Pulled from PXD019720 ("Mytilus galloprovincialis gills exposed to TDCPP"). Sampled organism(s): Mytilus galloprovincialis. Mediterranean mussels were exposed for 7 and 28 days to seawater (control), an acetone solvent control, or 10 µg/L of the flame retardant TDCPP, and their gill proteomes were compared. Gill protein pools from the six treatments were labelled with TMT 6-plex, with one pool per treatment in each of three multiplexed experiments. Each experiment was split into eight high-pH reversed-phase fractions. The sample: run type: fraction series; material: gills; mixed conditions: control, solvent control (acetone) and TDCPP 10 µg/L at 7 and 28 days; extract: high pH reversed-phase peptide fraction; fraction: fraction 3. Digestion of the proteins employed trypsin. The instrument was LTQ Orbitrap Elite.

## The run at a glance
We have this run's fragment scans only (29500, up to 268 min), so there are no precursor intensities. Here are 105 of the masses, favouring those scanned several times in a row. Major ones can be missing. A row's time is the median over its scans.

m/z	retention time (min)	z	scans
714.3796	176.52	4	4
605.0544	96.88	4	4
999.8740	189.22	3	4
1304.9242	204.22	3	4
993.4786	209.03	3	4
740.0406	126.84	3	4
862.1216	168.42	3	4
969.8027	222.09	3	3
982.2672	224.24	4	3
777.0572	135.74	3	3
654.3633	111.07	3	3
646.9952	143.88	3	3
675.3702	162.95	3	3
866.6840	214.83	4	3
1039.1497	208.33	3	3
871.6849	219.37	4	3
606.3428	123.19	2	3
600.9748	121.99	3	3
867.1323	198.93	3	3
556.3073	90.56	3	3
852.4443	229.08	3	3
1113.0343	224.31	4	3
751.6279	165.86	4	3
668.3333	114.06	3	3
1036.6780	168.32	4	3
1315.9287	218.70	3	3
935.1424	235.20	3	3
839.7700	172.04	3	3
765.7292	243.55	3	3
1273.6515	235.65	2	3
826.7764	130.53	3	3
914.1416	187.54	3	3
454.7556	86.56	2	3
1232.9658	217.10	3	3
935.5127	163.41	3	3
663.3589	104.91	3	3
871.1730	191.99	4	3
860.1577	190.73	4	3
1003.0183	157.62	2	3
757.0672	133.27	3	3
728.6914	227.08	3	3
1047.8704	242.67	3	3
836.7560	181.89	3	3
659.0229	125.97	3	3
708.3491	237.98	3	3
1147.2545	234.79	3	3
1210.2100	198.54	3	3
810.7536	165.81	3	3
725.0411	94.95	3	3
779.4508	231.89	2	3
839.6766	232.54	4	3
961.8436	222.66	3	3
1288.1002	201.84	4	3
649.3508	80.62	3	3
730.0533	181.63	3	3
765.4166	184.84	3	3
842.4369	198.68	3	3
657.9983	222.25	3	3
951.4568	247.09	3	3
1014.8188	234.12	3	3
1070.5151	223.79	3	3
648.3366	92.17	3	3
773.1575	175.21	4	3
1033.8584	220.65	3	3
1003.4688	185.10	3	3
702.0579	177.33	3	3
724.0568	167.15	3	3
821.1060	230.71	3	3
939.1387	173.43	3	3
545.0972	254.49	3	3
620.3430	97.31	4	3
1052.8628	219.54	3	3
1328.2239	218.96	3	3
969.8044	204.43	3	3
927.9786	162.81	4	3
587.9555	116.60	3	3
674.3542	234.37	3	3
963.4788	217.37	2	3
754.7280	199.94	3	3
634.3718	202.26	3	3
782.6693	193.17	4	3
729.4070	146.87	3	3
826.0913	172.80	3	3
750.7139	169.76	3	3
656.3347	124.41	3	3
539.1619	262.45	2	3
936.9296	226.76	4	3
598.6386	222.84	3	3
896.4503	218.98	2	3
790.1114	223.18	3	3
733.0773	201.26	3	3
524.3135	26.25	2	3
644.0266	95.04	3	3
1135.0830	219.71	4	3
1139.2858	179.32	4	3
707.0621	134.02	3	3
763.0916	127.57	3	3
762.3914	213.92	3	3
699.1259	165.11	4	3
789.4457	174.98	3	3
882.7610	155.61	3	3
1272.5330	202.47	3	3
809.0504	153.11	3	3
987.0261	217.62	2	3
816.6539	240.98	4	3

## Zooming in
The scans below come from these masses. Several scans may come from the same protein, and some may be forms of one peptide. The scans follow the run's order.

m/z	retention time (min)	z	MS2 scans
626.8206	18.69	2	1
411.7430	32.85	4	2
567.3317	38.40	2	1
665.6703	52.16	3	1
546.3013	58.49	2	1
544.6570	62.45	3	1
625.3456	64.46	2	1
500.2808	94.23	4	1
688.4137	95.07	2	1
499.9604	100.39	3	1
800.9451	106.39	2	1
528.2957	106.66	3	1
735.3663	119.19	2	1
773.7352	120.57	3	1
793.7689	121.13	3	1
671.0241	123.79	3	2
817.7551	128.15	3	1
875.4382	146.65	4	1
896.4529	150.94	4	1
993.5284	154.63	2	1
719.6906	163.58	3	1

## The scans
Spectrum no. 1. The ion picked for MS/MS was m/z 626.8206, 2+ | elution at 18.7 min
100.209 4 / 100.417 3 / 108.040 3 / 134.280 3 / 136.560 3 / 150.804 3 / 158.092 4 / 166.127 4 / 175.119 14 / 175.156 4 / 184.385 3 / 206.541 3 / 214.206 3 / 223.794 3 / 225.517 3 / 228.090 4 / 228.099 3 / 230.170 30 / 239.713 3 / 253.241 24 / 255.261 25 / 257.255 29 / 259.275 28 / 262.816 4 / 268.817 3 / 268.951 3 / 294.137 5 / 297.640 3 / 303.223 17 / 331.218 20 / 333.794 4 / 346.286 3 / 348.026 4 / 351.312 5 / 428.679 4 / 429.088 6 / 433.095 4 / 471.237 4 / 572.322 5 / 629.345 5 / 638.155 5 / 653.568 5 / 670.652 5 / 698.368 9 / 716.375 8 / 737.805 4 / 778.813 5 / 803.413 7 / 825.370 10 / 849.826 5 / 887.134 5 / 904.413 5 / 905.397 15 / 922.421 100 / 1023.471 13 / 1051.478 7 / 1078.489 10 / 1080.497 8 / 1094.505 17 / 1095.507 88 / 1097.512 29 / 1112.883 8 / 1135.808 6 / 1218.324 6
Rank 1: (+229.16)-TPSGGSSSTSR 99%
Marked peaks:
mz,ion
922.421,y10
230.170,intact tag
331.218,b1
303.223,a1
905.397,y10-17
175.119,y1
825.370,y9
698.368,b6-18
716.375,b6
803.413,b7
572.322,b4
904.413,y10-18
629.345,b5
158.092,y1-17

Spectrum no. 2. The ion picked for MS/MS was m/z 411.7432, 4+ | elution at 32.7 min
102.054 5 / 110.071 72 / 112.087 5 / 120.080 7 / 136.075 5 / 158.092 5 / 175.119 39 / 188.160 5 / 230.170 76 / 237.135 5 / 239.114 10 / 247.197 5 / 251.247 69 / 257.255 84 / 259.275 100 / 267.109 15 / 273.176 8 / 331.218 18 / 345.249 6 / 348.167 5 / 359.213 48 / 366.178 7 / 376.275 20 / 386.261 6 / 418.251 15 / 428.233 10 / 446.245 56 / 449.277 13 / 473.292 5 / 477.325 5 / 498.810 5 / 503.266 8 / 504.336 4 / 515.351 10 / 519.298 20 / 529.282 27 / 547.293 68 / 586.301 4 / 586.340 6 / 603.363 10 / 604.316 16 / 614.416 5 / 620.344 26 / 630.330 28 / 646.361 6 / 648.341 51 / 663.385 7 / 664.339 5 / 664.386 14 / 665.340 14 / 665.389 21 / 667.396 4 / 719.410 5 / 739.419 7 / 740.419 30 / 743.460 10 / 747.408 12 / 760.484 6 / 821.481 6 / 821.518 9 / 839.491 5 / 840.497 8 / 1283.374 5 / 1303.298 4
Rank 1: (+229.16)-ESTTVHEVK(+229.16)R 99%
Marked peaks:
mz,ion
230.170,intact tag
110.071,Imm-H
547.293,b3
446.245,b2
648.341,b4
359.213,b1
175.119,y1
630.330,b4-18
529.282,b3-18
620.344,a4
519.298,a3
331.218,a1
418.251,a2
267.109,int HE
449.277,y5^2
747.408,b5
239.114,int HE-28
515.351,y2-17
428.233,b2-18
743.460,y4-17
366.178,int VHE
760.484,y4
158.092,y1-17
102.054,Imm-E
112.087,Imm-R-17
348.167,int VHE-18
237.135,int VH
719.410,a5
614.416,y3-17
498.810,y6^2

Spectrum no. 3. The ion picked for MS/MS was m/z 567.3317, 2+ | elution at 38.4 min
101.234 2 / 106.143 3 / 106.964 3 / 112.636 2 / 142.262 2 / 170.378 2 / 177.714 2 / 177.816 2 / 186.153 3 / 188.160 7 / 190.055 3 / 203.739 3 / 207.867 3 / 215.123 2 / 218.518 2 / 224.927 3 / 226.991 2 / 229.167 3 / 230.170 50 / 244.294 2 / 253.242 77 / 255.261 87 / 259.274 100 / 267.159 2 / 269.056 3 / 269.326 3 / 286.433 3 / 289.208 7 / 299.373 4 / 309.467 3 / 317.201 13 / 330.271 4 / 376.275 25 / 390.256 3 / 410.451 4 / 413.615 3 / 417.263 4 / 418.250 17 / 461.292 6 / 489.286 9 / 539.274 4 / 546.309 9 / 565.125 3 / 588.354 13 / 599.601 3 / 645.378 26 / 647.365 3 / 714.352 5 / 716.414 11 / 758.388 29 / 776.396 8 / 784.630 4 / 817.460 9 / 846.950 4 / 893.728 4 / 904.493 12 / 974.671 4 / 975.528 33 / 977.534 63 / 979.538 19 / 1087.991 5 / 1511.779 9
Rank 1: (+229.16)-STAGPDK(+229.16) 95%
Marked peaks:
mz,ion
230.170,intact tag
758.388,b6
645.378,y4
376.275,y1
418.250,b2
588.354,y3
317.201,b1
716.414,y5
546.309,b4
817.460,y6
489.286,b3
289.208,a1
461.292,a3
390.256,a2

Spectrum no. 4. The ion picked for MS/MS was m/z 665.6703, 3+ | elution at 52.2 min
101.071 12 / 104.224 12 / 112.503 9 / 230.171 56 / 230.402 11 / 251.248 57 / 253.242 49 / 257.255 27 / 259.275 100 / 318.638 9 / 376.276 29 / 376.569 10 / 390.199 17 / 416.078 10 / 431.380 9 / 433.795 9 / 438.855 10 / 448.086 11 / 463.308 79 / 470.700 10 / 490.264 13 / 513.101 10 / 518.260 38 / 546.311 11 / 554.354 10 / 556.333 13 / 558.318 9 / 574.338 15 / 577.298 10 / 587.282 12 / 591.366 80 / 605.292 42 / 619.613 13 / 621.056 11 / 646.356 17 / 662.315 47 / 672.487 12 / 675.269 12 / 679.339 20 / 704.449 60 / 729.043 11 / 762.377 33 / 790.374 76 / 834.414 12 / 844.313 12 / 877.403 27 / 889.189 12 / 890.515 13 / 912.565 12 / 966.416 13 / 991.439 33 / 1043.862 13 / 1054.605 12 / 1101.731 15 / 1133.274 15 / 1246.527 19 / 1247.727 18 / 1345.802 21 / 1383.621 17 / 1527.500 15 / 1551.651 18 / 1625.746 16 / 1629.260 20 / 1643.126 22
Rank 1: (+229.16)-C(+57.02)QSGQSNNGELQSK(+229.16) 99%
Marked peaks:
mz,ion
591.366,y3
463.308,y2
790.374,b5
704.449,y4
230.171,intact tag
662.315,b4
605.292,b3
518.260,b2
762.377,a5
991.439,b7
376.276,y1
877.403,b6
390.199,b1
574.338,y3-17
490.264,a2
890.515,y6
587.282,b3-18
101.071,Imm-Q
577.298,a3

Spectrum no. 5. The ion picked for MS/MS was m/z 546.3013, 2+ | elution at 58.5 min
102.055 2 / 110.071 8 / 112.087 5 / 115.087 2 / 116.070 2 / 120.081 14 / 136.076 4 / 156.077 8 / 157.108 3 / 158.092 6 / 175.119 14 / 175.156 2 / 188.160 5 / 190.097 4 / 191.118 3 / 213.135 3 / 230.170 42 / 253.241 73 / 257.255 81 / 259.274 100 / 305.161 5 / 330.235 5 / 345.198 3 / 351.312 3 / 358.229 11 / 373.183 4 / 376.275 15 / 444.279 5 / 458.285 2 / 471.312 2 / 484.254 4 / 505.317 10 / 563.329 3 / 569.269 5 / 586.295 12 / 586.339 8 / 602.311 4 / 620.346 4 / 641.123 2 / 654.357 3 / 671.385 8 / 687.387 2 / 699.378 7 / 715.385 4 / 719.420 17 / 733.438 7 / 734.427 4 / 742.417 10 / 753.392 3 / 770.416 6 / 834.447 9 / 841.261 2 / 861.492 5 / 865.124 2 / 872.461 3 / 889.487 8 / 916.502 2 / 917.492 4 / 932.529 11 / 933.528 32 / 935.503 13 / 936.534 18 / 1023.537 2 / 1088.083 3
Rank 1: RTDGVGLAFR 99%
Marked peaks:
mz,ion
719.420,y7
120.081,Imm-F
175.119,y1
935.503,y9
586.295,b6
742.417,a8
834.447,y8
889.487,a9
671.385,a7
699.378,b7
770.416,b8
158.092,y1-17
569.269,b6-17
112.087,Imm-R-17
305.161,y2-17
373.183,b3
917.492,b9
563.329,y5
753.392,b8-17
157.108,y1-18

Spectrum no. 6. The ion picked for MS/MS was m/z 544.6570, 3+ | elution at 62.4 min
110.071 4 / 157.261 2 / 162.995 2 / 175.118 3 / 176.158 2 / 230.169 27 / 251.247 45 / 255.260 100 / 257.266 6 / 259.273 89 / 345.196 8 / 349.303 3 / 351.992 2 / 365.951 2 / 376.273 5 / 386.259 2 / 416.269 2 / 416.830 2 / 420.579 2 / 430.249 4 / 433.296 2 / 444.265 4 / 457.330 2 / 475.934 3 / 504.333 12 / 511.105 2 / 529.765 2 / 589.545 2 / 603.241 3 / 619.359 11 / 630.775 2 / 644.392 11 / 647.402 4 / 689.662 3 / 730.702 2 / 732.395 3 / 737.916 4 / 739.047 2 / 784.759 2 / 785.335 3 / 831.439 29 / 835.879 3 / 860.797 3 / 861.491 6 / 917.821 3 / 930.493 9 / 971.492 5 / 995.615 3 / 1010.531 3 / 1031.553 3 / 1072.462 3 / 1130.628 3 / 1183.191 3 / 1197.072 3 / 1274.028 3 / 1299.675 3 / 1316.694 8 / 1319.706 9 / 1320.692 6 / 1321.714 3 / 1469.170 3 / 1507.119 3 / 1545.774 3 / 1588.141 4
Rank 1: (+229.16)-DVK(+229.16)PDDAGK(+229.16) 99%
Marked peaks:
mz,ion
831.439,y6
230.169,intact tag
504.333,y3
619.359,y4
644.392,y8^2
345.196,b1
376.273,y1
444.265,b2
416.269,a2
433.296,y2

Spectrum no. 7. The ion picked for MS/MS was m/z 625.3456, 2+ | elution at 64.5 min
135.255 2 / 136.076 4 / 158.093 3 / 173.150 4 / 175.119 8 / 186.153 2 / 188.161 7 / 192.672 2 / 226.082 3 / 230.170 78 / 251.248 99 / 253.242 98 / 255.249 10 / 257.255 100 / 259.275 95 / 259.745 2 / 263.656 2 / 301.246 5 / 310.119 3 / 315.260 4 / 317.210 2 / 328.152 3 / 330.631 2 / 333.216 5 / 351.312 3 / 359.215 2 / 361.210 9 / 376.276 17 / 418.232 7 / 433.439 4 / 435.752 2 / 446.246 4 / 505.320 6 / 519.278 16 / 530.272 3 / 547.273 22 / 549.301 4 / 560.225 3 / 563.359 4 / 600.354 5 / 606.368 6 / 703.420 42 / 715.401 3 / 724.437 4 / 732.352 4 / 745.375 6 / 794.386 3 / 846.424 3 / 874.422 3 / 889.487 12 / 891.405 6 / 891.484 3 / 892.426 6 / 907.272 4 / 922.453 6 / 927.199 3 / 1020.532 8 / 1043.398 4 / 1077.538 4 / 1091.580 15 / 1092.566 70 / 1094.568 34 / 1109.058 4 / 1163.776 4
Rank 1: (+229.16)-MGEPTEK(+229.16) 99%
Marked peaks:
mz,ion
230.170,intact tag
703.420,y4
547.273,b3
376.276,y1
519.278,a3
889.487,y6
361.210,b1
418.232,b2
606.368,y3
745.375,b5
505.320,y2
333.216,a1
846.424,a6
874.422,b6

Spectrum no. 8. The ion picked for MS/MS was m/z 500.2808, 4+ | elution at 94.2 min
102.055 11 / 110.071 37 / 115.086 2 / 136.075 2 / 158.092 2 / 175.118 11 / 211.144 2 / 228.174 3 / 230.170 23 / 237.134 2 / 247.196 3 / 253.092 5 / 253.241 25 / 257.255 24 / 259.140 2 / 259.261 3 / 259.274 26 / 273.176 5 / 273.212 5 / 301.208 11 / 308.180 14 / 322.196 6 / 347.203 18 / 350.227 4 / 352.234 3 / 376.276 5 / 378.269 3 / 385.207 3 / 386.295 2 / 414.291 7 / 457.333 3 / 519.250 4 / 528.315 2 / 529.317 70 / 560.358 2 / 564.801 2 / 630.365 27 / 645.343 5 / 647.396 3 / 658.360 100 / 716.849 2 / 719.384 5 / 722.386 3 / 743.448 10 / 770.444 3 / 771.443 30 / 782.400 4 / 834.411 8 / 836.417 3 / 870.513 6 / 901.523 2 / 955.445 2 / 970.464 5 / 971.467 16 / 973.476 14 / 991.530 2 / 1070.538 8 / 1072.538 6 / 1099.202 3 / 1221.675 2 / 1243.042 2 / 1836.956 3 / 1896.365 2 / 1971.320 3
Rank 1: (+229.16)-AIDEIVHDK(+229.16)GDATR 99%
Marked peaks:
mz,ion
658.360,b4
529.317,b3
110.071,Imm-H
771.443,b5
630.365,a4
230.170,intact tag
347.203,y3
175.118,y1
301.208,b1
102.055,Imm-E
743.448,a5
414.291,b2
870.513,b6
645.343,int DK(+229.16)GD
273.212,a1
253.092,int HD
519.250,y5
158.092,y1-17
991.530,y7
564.801,y8^2
259.140,y2-17
237.134,int VH
386.295,a2

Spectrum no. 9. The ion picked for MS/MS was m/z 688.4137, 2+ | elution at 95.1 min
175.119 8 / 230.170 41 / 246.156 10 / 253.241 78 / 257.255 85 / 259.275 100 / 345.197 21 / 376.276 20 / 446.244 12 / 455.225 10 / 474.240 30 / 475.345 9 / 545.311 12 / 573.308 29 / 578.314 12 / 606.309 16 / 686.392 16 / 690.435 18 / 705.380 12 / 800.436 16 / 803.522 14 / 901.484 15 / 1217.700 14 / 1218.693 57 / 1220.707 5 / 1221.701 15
Rank 1: (+229.16)-DEVINTVK(+229.16) 99%
Marked peaks:
mz,ion
230.170,intact tag
474.240,b2
573.308,b3
345.197,b1
376.276,y1
690.435,y4
686.392,b4
800.436,b5
901.484,b6
803.522,y5
545.311,a3
446.244,a2
475.345,y2

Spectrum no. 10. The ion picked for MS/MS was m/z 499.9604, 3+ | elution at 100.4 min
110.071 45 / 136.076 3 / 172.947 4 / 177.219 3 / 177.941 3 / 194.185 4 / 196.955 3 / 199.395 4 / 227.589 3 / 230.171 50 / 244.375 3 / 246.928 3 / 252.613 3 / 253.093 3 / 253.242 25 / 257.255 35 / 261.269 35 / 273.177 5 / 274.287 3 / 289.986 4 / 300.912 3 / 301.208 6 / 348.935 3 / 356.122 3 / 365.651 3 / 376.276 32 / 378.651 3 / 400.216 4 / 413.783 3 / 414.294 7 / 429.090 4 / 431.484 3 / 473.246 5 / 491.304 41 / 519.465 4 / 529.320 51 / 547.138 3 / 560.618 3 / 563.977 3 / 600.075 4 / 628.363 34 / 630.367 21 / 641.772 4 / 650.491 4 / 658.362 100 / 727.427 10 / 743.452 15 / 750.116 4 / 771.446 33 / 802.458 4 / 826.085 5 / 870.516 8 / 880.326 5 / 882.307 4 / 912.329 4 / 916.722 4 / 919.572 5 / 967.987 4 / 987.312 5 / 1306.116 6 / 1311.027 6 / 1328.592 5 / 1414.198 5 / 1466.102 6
Against scan 8, the neutral mass is about 500.23 Da lighter. Recurring here: scan 8's b1, b2, b3, b4, b5 and b6. Moved by the same mass: that scan's y7 to 491.304 (y2 here).
Rank 1: (+229.16)-AIDEIVHDK(+229.16) 99%
Marked peaks:
mz,ion
658.362,b4
529.320,b3
230.171,intact tag
110.071,Imm-H
491.304,y2
628.363,y3
771.446,b5
376.276,y1
630.367,a4
743.452,a5
727.427,y4
870.516,b6
414.294,b2
301.208,b1
253.093,int HD

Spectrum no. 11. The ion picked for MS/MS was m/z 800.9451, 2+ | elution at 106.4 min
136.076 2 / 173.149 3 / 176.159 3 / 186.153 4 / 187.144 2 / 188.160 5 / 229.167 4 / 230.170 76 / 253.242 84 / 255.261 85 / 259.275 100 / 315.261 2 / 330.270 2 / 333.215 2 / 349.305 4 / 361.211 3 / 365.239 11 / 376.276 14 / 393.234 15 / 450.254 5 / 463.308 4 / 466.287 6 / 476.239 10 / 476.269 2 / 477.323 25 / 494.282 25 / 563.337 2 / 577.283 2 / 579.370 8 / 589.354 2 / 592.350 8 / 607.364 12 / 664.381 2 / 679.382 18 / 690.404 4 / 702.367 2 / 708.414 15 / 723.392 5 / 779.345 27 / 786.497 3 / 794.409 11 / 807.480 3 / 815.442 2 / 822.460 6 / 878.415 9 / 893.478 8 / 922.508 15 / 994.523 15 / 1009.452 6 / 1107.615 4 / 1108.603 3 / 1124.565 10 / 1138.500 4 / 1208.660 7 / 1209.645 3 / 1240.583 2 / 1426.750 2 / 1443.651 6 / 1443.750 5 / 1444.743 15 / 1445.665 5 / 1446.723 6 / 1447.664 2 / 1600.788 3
Rank 1: (+229.16)-YTITVDSDTK(+229.16) 99%
Marked peaks:
mz,ion
230.170,intact tag
477.323,y2
494.282,b2
679.382,y4
393.234,b1
922.508,b6
708.414,b4
994.523,y7
376.276,y1
607.364,b3
365.239,a1
794.409,y5
1124.565,b8
579.370,a3
893.478,y6
592.350,y3
1208.660,y9
466.287,a2
1107.615,y8
690.404,b4-18
807.480,b5
136.076,Imm-Y
589.354,b3-18
476.269,b2-18

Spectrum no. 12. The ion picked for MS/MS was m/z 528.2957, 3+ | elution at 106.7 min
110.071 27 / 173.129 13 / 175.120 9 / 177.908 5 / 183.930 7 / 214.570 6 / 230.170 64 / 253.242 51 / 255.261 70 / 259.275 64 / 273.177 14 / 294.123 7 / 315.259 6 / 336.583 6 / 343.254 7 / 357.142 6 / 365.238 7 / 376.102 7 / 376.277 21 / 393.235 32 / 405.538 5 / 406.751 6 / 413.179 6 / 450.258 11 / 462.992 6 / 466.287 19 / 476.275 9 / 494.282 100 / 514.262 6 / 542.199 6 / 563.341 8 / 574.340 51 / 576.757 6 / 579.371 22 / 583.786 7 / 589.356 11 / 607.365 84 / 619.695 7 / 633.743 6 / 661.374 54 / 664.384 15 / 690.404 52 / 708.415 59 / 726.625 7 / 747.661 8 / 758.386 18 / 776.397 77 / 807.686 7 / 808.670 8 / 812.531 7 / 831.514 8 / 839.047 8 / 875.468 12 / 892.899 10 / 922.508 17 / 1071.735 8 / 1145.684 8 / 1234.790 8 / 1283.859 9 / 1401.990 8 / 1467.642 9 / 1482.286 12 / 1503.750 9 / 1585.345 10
Compared with scan 11, this peptide measures about 18.01 Da lighter. Recurring here: that scan's b1, b2, b3, b4, b6 and y1. Shifted by that mass: scan 11's y3 to 574.340, y4 to 661.374, y5 to 776.397, y6 to 875.468.
Rank 1: (+229.16)-YTITVDSDT(-18.01)K(+229.16) 60% / (+229.16)-YTITVDS(-18.01)DTK(+229.16) 15% / (+229.16)-YTITVDSD(-18.01)TK(+229.16) 15%
Marked peaks, taking the likeliest candidate:
mz,ion
494.282,b2
607.365,b3
776.397,y5
230.170,intact tag
708.415,b4
661.374,y4
690.404,b4-18
574.340,y3
393.235,b1
579.371,a3
376.277,y1
466.287,a2
758.386,y5-18
922.508,b6
875.468,y6
589.356,b3-18
476.275,b2-18
365.238,a1

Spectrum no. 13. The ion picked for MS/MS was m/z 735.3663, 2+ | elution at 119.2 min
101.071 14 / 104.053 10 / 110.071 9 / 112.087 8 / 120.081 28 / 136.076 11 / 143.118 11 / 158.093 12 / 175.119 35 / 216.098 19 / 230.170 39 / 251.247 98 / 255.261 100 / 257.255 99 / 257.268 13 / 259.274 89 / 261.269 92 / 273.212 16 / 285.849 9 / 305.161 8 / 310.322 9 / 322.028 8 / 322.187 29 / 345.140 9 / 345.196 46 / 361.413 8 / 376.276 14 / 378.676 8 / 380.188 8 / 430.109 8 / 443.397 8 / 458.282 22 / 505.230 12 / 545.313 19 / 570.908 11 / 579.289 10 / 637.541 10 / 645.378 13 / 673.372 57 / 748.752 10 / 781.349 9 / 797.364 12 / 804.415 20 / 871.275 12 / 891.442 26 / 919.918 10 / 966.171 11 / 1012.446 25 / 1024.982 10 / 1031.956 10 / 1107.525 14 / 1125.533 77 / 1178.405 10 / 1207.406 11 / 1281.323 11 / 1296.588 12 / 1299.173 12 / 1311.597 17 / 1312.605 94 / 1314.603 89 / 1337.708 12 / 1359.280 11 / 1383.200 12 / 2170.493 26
Rank 1: (+229.16)-DISQMSQEFR 99%
Marked peaks:
mz,ion
1125.533,y9
673.372,b4
345.196,b1
230.170,intact tag
175.119,y1
322.187,y2
120.081,Imm-F
891.442,b6
1012.446,y8
458.282,b2
804.415,b5
545.313,b3
101.071,Imm-Q
1107.525,y9-18
645.378,a4
158.093,y1-17
797.364,y6
104.053,Imm-M
579.289,y4
345.140,int SQE
305.161,y2-17
112.087,Imm-R-17

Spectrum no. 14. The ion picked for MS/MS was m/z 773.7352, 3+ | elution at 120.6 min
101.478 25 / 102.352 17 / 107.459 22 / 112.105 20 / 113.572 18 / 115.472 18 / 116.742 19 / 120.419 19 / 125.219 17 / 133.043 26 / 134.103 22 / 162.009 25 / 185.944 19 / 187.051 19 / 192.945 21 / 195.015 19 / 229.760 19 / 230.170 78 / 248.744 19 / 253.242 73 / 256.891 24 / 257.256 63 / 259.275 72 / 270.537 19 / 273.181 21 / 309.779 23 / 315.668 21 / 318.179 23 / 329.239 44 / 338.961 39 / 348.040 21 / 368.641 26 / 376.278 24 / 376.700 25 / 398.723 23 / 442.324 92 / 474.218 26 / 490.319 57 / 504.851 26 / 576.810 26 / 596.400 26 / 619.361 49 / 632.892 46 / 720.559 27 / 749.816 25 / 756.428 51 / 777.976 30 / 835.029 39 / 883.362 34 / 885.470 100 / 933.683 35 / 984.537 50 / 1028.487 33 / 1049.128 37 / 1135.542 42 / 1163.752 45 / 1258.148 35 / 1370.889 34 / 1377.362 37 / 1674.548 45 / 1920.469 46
Rank 1: (+229.16)-VIPGC(+57.02)EVTVGSDQEEGGK(+229.16) 99%
Marked peaks:
mz,ion
885.470,b6
442.324,b2
230.170,intact tag
490.319,y3
756.428,b5
984.537,b7
619.361,y4
329.239,b1
1135.542,y9
133.043,Imm-C(cam)
596.400,b4
376.278,y1

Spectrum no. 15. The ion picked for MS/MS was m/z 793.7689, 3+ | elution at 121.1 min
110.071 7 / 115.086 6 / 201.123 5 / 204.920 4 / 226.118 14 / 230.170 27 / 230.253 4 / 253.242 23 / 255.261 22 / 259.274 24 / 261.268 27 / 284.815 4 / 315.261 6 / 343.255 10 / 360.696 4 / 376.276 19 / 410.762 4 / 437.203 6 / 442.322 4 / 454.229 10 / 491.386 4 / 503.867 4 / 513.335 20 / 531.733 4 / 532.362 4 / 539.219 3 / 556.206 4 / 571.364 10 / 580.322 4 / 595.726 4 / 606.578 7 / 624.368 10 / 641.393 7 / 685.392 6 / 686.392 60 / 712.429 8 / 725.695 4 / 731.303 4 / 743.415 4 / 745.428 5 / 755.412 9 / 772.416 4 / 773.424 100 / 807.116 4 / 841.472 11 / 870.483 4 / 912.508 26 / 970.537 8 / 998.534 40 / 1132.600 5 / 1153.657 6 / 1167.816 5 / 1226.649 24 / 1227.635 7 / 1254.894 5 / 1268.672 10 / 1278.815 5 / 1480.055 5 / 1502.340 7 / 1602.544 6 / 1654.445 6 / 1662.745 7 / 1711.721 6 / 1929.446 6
Rank 1: (+229.16)-IVEDSPQIDLQAEAQHK(+229.16) 99%
Marked peaks:
mz,ion
773.424,b5
686.392,b4
998.534,b7
230.170,intact tag
912.508,y6
1226.649,b9
513.335,y2
376.276,y1
226.118,int PQ
841.472,y5
624.368,y3-17
571.364,b3
343.255,b1
1268.672,y9
454.229,int PQID
755.412,y11^2
712.429,y4
970.537,a7
110.071,Imm-H
641.393,y3
315.261,a1
1153.657,y8
745.428,a5
870.483,b6
442.322,b2

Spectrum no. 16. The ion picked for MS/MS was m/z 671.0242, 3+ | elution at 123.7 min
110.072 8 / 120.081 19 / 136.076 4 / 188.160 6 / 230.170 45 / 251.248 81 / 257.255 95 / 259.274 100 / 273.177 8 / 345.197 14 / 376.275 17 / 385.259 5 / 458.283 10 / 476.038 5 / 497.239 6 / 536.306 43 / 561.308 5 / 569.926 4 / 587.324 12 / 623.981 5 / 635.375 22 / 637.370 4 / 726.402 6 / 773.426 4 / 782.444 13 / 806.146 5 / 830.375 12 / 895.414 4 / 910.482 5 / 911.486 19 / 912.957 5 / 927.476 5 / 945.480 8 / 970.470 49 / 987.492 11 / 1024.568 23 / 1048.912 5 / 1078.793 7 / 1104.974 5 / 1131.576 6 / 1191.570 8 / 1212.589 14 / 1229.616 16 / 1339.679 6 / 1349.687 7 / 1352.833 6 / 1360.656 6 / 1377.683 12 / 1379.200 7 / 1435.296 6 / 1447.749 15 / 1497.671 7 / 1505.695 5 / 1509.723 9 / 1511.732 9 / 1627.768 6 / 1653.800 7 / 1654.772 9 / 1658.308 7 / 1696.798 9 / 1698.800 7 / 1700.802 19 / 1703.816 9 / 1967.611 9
Rank 1: (+229.16)-DIEREDIEFVC(+57.02)K(+229.16) 99%
Marked peaks:
mz,ion
970.470,b6-17
230.170,intact tag
536.306,y2
1024.568,y6
635.375,y3
120.081,Imm-F
911.486,y5
376.275,y1
1229.616,b8
1212.589,b8-17
345.197,b1
782.444,y4
587.324,b3
987.492,b6
458.283,b2
726.402,b4-17

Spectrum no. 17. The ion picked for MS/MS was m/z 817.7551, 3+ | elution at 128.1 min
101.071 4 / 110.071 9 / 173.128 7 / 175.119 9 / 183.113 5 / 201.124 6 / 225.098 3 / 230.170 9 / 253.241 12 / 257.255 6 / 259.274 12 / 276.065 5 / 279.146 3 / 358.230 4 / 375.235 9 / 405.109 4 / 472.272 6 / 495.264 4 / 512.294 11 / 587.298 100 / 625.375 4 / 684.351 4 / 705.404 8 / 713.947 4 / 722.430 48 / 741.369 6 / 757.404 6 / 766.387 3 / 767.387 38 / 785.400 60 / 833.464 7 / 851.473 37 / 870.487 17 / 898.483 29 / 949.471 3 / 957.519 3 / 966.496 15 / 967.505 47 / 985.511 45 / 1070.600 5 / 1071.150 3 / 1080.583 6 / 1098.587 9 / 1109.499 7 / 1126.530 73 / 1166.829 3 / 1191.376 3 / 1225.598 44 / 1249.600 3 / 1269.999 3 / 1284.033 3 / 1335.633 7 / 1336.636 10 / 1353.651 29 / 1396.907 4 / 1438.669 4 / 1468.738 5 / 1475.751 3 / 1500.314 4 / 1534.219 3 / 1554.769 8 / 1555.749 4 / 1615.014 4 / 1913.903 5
Rank 1: (+229.16)-QNDPTLSLQVC(+57.02)DEPLHSIR 99%
Marked peaks:
mz,ion
587.298,b3
1126.530,y9
785.400,b5
722.430,y6
967.505,b7-18
985.511,b7
1225.598,y10
767.387,b5-18
851.473,y7
1353.651,y11
898.483,b6
870.487,a6
966.496,y8
512.294,y4
1336.636,y11-17
375.235,y3
230.170,intact tag
175.119,y1
110.071,Imm-H
705.404,y6-17
173.128,int LS-28
1109.499,y9-17
833.464,y7-18
472.272,b2
1080.583,b8-18
201.124,int LS
757.404,a5
276.065,int C(+57.02)D
183.113,int LS-18
1468.738,b11-17
358.230,b1
101.071,Imm-Q
405.109,int C(+57.02)DE
495.264,y4-17
625.375,y5
684.351,b4
957.519,a7
225.098,int HS
949.471,y8-17

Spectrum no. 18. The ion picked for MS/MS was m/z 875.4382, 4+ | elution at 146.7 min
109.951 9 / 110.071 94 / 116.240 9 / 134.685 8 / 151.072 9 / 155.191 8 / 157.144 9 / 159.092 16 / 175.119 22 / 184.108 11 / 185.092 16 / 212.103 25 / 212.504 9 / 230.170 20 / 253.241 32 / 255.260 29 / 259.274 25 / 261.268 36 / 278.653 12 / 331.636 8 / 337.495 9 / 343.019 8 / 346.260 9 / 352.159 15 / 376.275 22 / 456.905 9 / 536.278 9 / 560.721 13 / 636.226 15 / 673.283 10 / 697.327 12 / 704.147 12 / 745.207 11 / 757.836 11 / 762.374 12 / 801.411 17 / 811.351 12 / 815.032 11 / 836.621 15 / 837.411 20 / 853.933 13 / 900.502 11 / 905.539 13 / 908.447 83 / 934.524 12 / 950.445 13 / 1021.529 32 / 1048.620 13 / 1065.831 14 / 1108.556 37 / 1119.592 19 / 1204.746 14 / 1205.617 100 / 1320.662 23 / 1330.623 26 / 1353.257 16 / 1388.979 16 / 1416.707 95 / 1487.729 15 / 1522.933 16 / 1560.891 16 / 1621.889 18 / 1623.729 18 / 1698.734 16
Rank 1: (+229.16)-QC(+57.02)NFSDRPAELHVDIAPNPSIAQEYIER 90%
Marked peaks:
mz,ion
1205.617,y10
1416.707,y12
110.071,Imm-H
908.447,y7
1108.556,y9
1021.529,y8
175.119,y1
230.170,intact tag
837.411,y6
1487.729,y13
352.159,int HVD

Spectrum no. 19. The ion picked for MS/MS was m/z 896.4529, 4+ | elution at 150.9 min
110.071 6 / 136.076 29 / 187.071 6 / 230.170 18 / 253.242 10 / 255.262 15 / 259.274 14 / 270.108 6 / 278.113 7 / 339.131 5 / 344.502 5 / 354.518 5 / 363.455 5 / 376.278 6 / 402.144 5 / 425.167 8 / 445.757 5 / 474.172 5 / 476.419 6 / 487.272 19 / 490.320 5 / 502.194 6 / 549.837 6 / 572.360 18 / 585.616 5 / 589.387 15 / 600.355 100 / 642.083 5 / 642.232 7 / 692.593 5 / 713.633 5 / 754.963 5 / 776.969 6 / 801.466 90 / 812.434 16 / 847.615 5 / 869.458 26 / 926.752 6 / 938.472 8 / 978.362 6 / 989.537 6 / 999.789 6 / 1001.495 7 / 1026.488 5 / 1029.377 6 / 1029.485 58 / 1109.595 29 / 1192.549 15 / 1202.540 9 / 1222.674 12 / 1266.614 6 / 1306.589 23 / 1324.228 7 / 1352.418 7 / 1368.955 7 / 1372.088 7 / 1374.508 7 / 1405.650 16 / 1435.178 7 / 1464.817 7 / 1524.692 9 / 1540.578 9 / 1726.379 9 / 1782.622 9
Rank 1: (+229.16)-EAGLPDGC(+57.02)YNVIQGEGETGALLGNHPDVNK(+229.16) 90%
Marked peaks:
mz,ion
600.355,b4
801.466,y5
1029.485,b8
136.076,Imm-Y
1109.595,y8
869.458,b7
1306.589,b10
487.272,b3
230.170,intact tag
572.360,y3-17
1405.650,b11
812.434,b6
589.387,y3
1192.549,b9
1222.674,y9
278.113,int YN
1435.178,y25-17^2
1001.495,a8
376.278,y1
187.071,int GE
270.108,int PDG
110.071,Imm-H
490.320,y2

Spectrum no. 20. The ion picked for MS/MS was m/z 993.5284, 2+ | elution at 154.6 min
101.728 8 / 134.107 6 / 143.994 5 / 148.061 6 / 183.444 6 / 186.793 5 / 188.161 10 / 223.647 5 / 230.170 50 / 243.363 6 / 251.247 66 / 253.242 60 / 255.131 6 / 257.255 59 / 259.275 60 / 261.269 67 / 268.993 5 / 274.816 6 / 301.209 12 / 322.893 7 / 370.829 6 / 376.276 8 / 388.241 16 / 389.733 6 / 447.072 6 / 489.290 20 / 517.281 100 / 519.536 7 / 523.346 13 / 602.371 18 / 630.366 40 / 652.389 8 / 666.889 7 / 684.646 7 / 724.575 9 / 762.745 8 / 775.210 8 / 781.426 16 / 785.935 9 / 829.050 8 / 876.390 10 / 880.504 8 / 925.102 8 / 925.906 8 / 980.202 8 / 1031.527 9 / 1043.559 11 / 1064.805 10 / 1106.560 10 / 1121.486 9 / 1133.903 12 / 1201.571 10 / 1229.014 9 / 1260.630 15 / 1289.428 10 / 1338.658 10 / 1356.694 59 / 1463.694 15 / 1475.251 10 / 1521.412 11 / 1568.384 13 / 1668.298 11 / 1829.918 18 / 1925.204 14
Rank 1: (+229.16)-ASEIPSEYVEEFK(+229.16) 99%
Marked peaks:
mz,ion
517.281,b3
1356.694,y9
230.170,intact tag
630.366,b4
489.290,a3
602.371,a4
781.426,y4
388.241,b2
1463.694,b11
523.346,y2
301.209,b1
1043.559,y6
1338.658,y9-18
1106.560,b8
880.504,y5
652.389,y3
376.276,y1

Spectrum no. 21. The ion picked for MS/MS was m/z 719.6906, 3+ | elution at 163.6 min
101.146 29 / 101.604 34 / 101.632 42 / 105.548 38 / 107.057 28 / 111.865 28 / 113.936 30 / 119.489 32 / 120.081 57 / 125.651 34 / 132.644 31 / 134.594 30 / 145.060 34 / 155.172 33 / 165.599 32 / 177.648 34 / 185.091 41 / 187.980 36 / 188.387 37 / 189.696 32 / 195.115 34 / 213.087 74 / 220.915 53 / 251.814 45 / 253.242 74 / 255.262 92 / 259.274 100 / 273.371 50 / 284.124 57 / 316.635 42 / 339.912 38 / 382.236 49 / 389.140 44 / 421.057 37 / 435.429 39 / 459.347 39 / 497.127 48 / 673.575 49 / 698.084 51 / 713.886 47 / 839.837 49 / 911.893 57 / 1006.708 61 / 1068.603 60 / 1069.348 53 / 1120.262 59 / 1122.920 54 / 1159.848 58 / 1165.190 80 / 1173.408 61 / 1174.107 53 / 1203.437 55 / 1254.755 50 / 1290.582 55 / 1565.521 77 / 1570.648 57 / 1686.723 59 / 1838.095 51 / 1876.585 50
Rank 1: unassigned

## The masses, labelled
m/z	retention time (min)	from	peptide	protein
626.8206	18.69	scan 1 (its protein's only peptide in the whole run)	(+229.16)-TPSGGSSSTSR	Calpain-5 (A0A8B6C5I5) (rests on one peptide)
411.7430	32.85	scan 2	(+229.16)-ESTTVHEVK(+229.16)R	Elongin-B (A0A8B6FP56)
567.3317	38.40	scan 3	(+229.16)-STAGPDK(+229.16)	Uncharacterized protein (A0A8B6G9E9)
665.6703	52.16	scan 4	(+229.16)-C(+57.02)QSGQSNNGELQSK(+229.16)	MgC1q11
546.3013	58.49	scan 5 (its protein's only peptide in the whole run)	RTDGVGLAFR	EF-hand domain-containing protein (A0A8B6FSS3) (rests on one peptide)
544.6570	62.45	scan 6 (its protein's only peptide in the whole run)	(+229.16)-DVK(+229.16)PDDAGK(+229.16)	Ig-like domain-containing protein (A0A8B6DZ33) (rests on one peptide)
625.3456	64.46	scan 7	(+229.16)-MGEPTEK(+229.16)	Dynein intermediate chain 2, axonemal (A0A8B6HJV7)
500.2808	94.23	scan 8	(+229.16)-AIDEIVHDK(+229.16)GDATR	Collagen, type VI, alpha (A0A8B6EL31)
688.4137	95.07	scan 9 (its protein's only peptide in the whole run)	(+229.16)-DEVINTVK(+229.16)	Methyltransferase (A0A8B6D8H7) (rests on one peptide)
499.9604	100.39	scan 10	(+229.16)-AIDEIVHDK(+229.16)	Collagen, type VI, alpha (A0A8B6EL31)
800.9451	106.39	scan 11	(+229.16)-YTITVDSDTK(+229.16)	Uncharacterized protein (A0A8B6G9E9)
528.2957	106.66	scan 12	(+229.16)-YTITVDSDT(-18.01)K(+229.16) (site uncertain)	Uncharacterized protein (A0A8B6G9E9)
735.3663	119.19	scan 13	(+229.16)-DISQMSQEFR	NAD(P) transhydrogenase, mitochondrial (A0A8B6HSX3)
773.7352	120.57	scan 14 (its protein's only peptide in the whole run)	(+229.16)-VIPGC(+57.02)EVTVGSDQEEGGK(+229.16)	Uncharacterized protein (A0A8B6EWP1) (rests on one peptide)
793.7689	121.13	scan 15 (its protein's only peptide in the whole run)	(+229.16)-IVEDSPQIDLQAEAQHK(+229.16)	DNA-directed RNA polymerase subunit beta (A0A8B6GVB7) (rests on one peptide)
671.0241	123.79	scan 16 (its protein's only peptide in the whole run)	(+229.16)-DIEREDIEFVC(+57.02)K(+229.16)	T-complex protein 1 subunit delta (A0A8B6FND3) (rests on one peptide)
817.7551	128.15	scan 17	(+229.16)-QNDPTLSLQVC(+57.02)DEPLHSIR	Dynein intermediate chain 2, axonemal (A0A8B6HJV7)
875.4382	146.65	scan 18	(+229.16)-QC(+57.02)NFSDRPAELHVDIAPNPSIAQEYIER	Dynein intermediate chain 2, axonemal (A0A8B6HJV7)
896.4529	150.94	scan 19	(+229.16)-EAGLPDGC(+57.02)YNVIQGEGETGALLGNHPDVNK(+229.16)	Aldehyde dehydrogenase family 9 member A1 (A0A8B6HMG6)
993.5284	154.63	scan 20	(+229.16)-ASEIPSEYVEEFK(+229.16)	Uncharacterized protein (A0A8B6G9E9)
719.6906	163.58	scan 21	unlabelled	-

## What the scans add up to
- Scans 3, 11, 12 and 20: 3 peptides of Uncharacterized protein (MGAL_10B077548, A0A8B6G9E9). These scans cover residues 24-36, 57-63 and 85-94 of its 122 residues.
- Scans 7, 17 and 18: 3 peptides of Dynein intermediate chain 2, axonemal (MGAL_10B003073, A0A8B6HJV7). These scans cover residues 17-44, 296-302 and 440-458 of its 614 residues.
- Scans 8 and 10: 2 peptides of Collagen, type VI, alpha (MGAL_10B046108, A0A8B6EL31). These scans cover residues 84-97 of its 913 residues.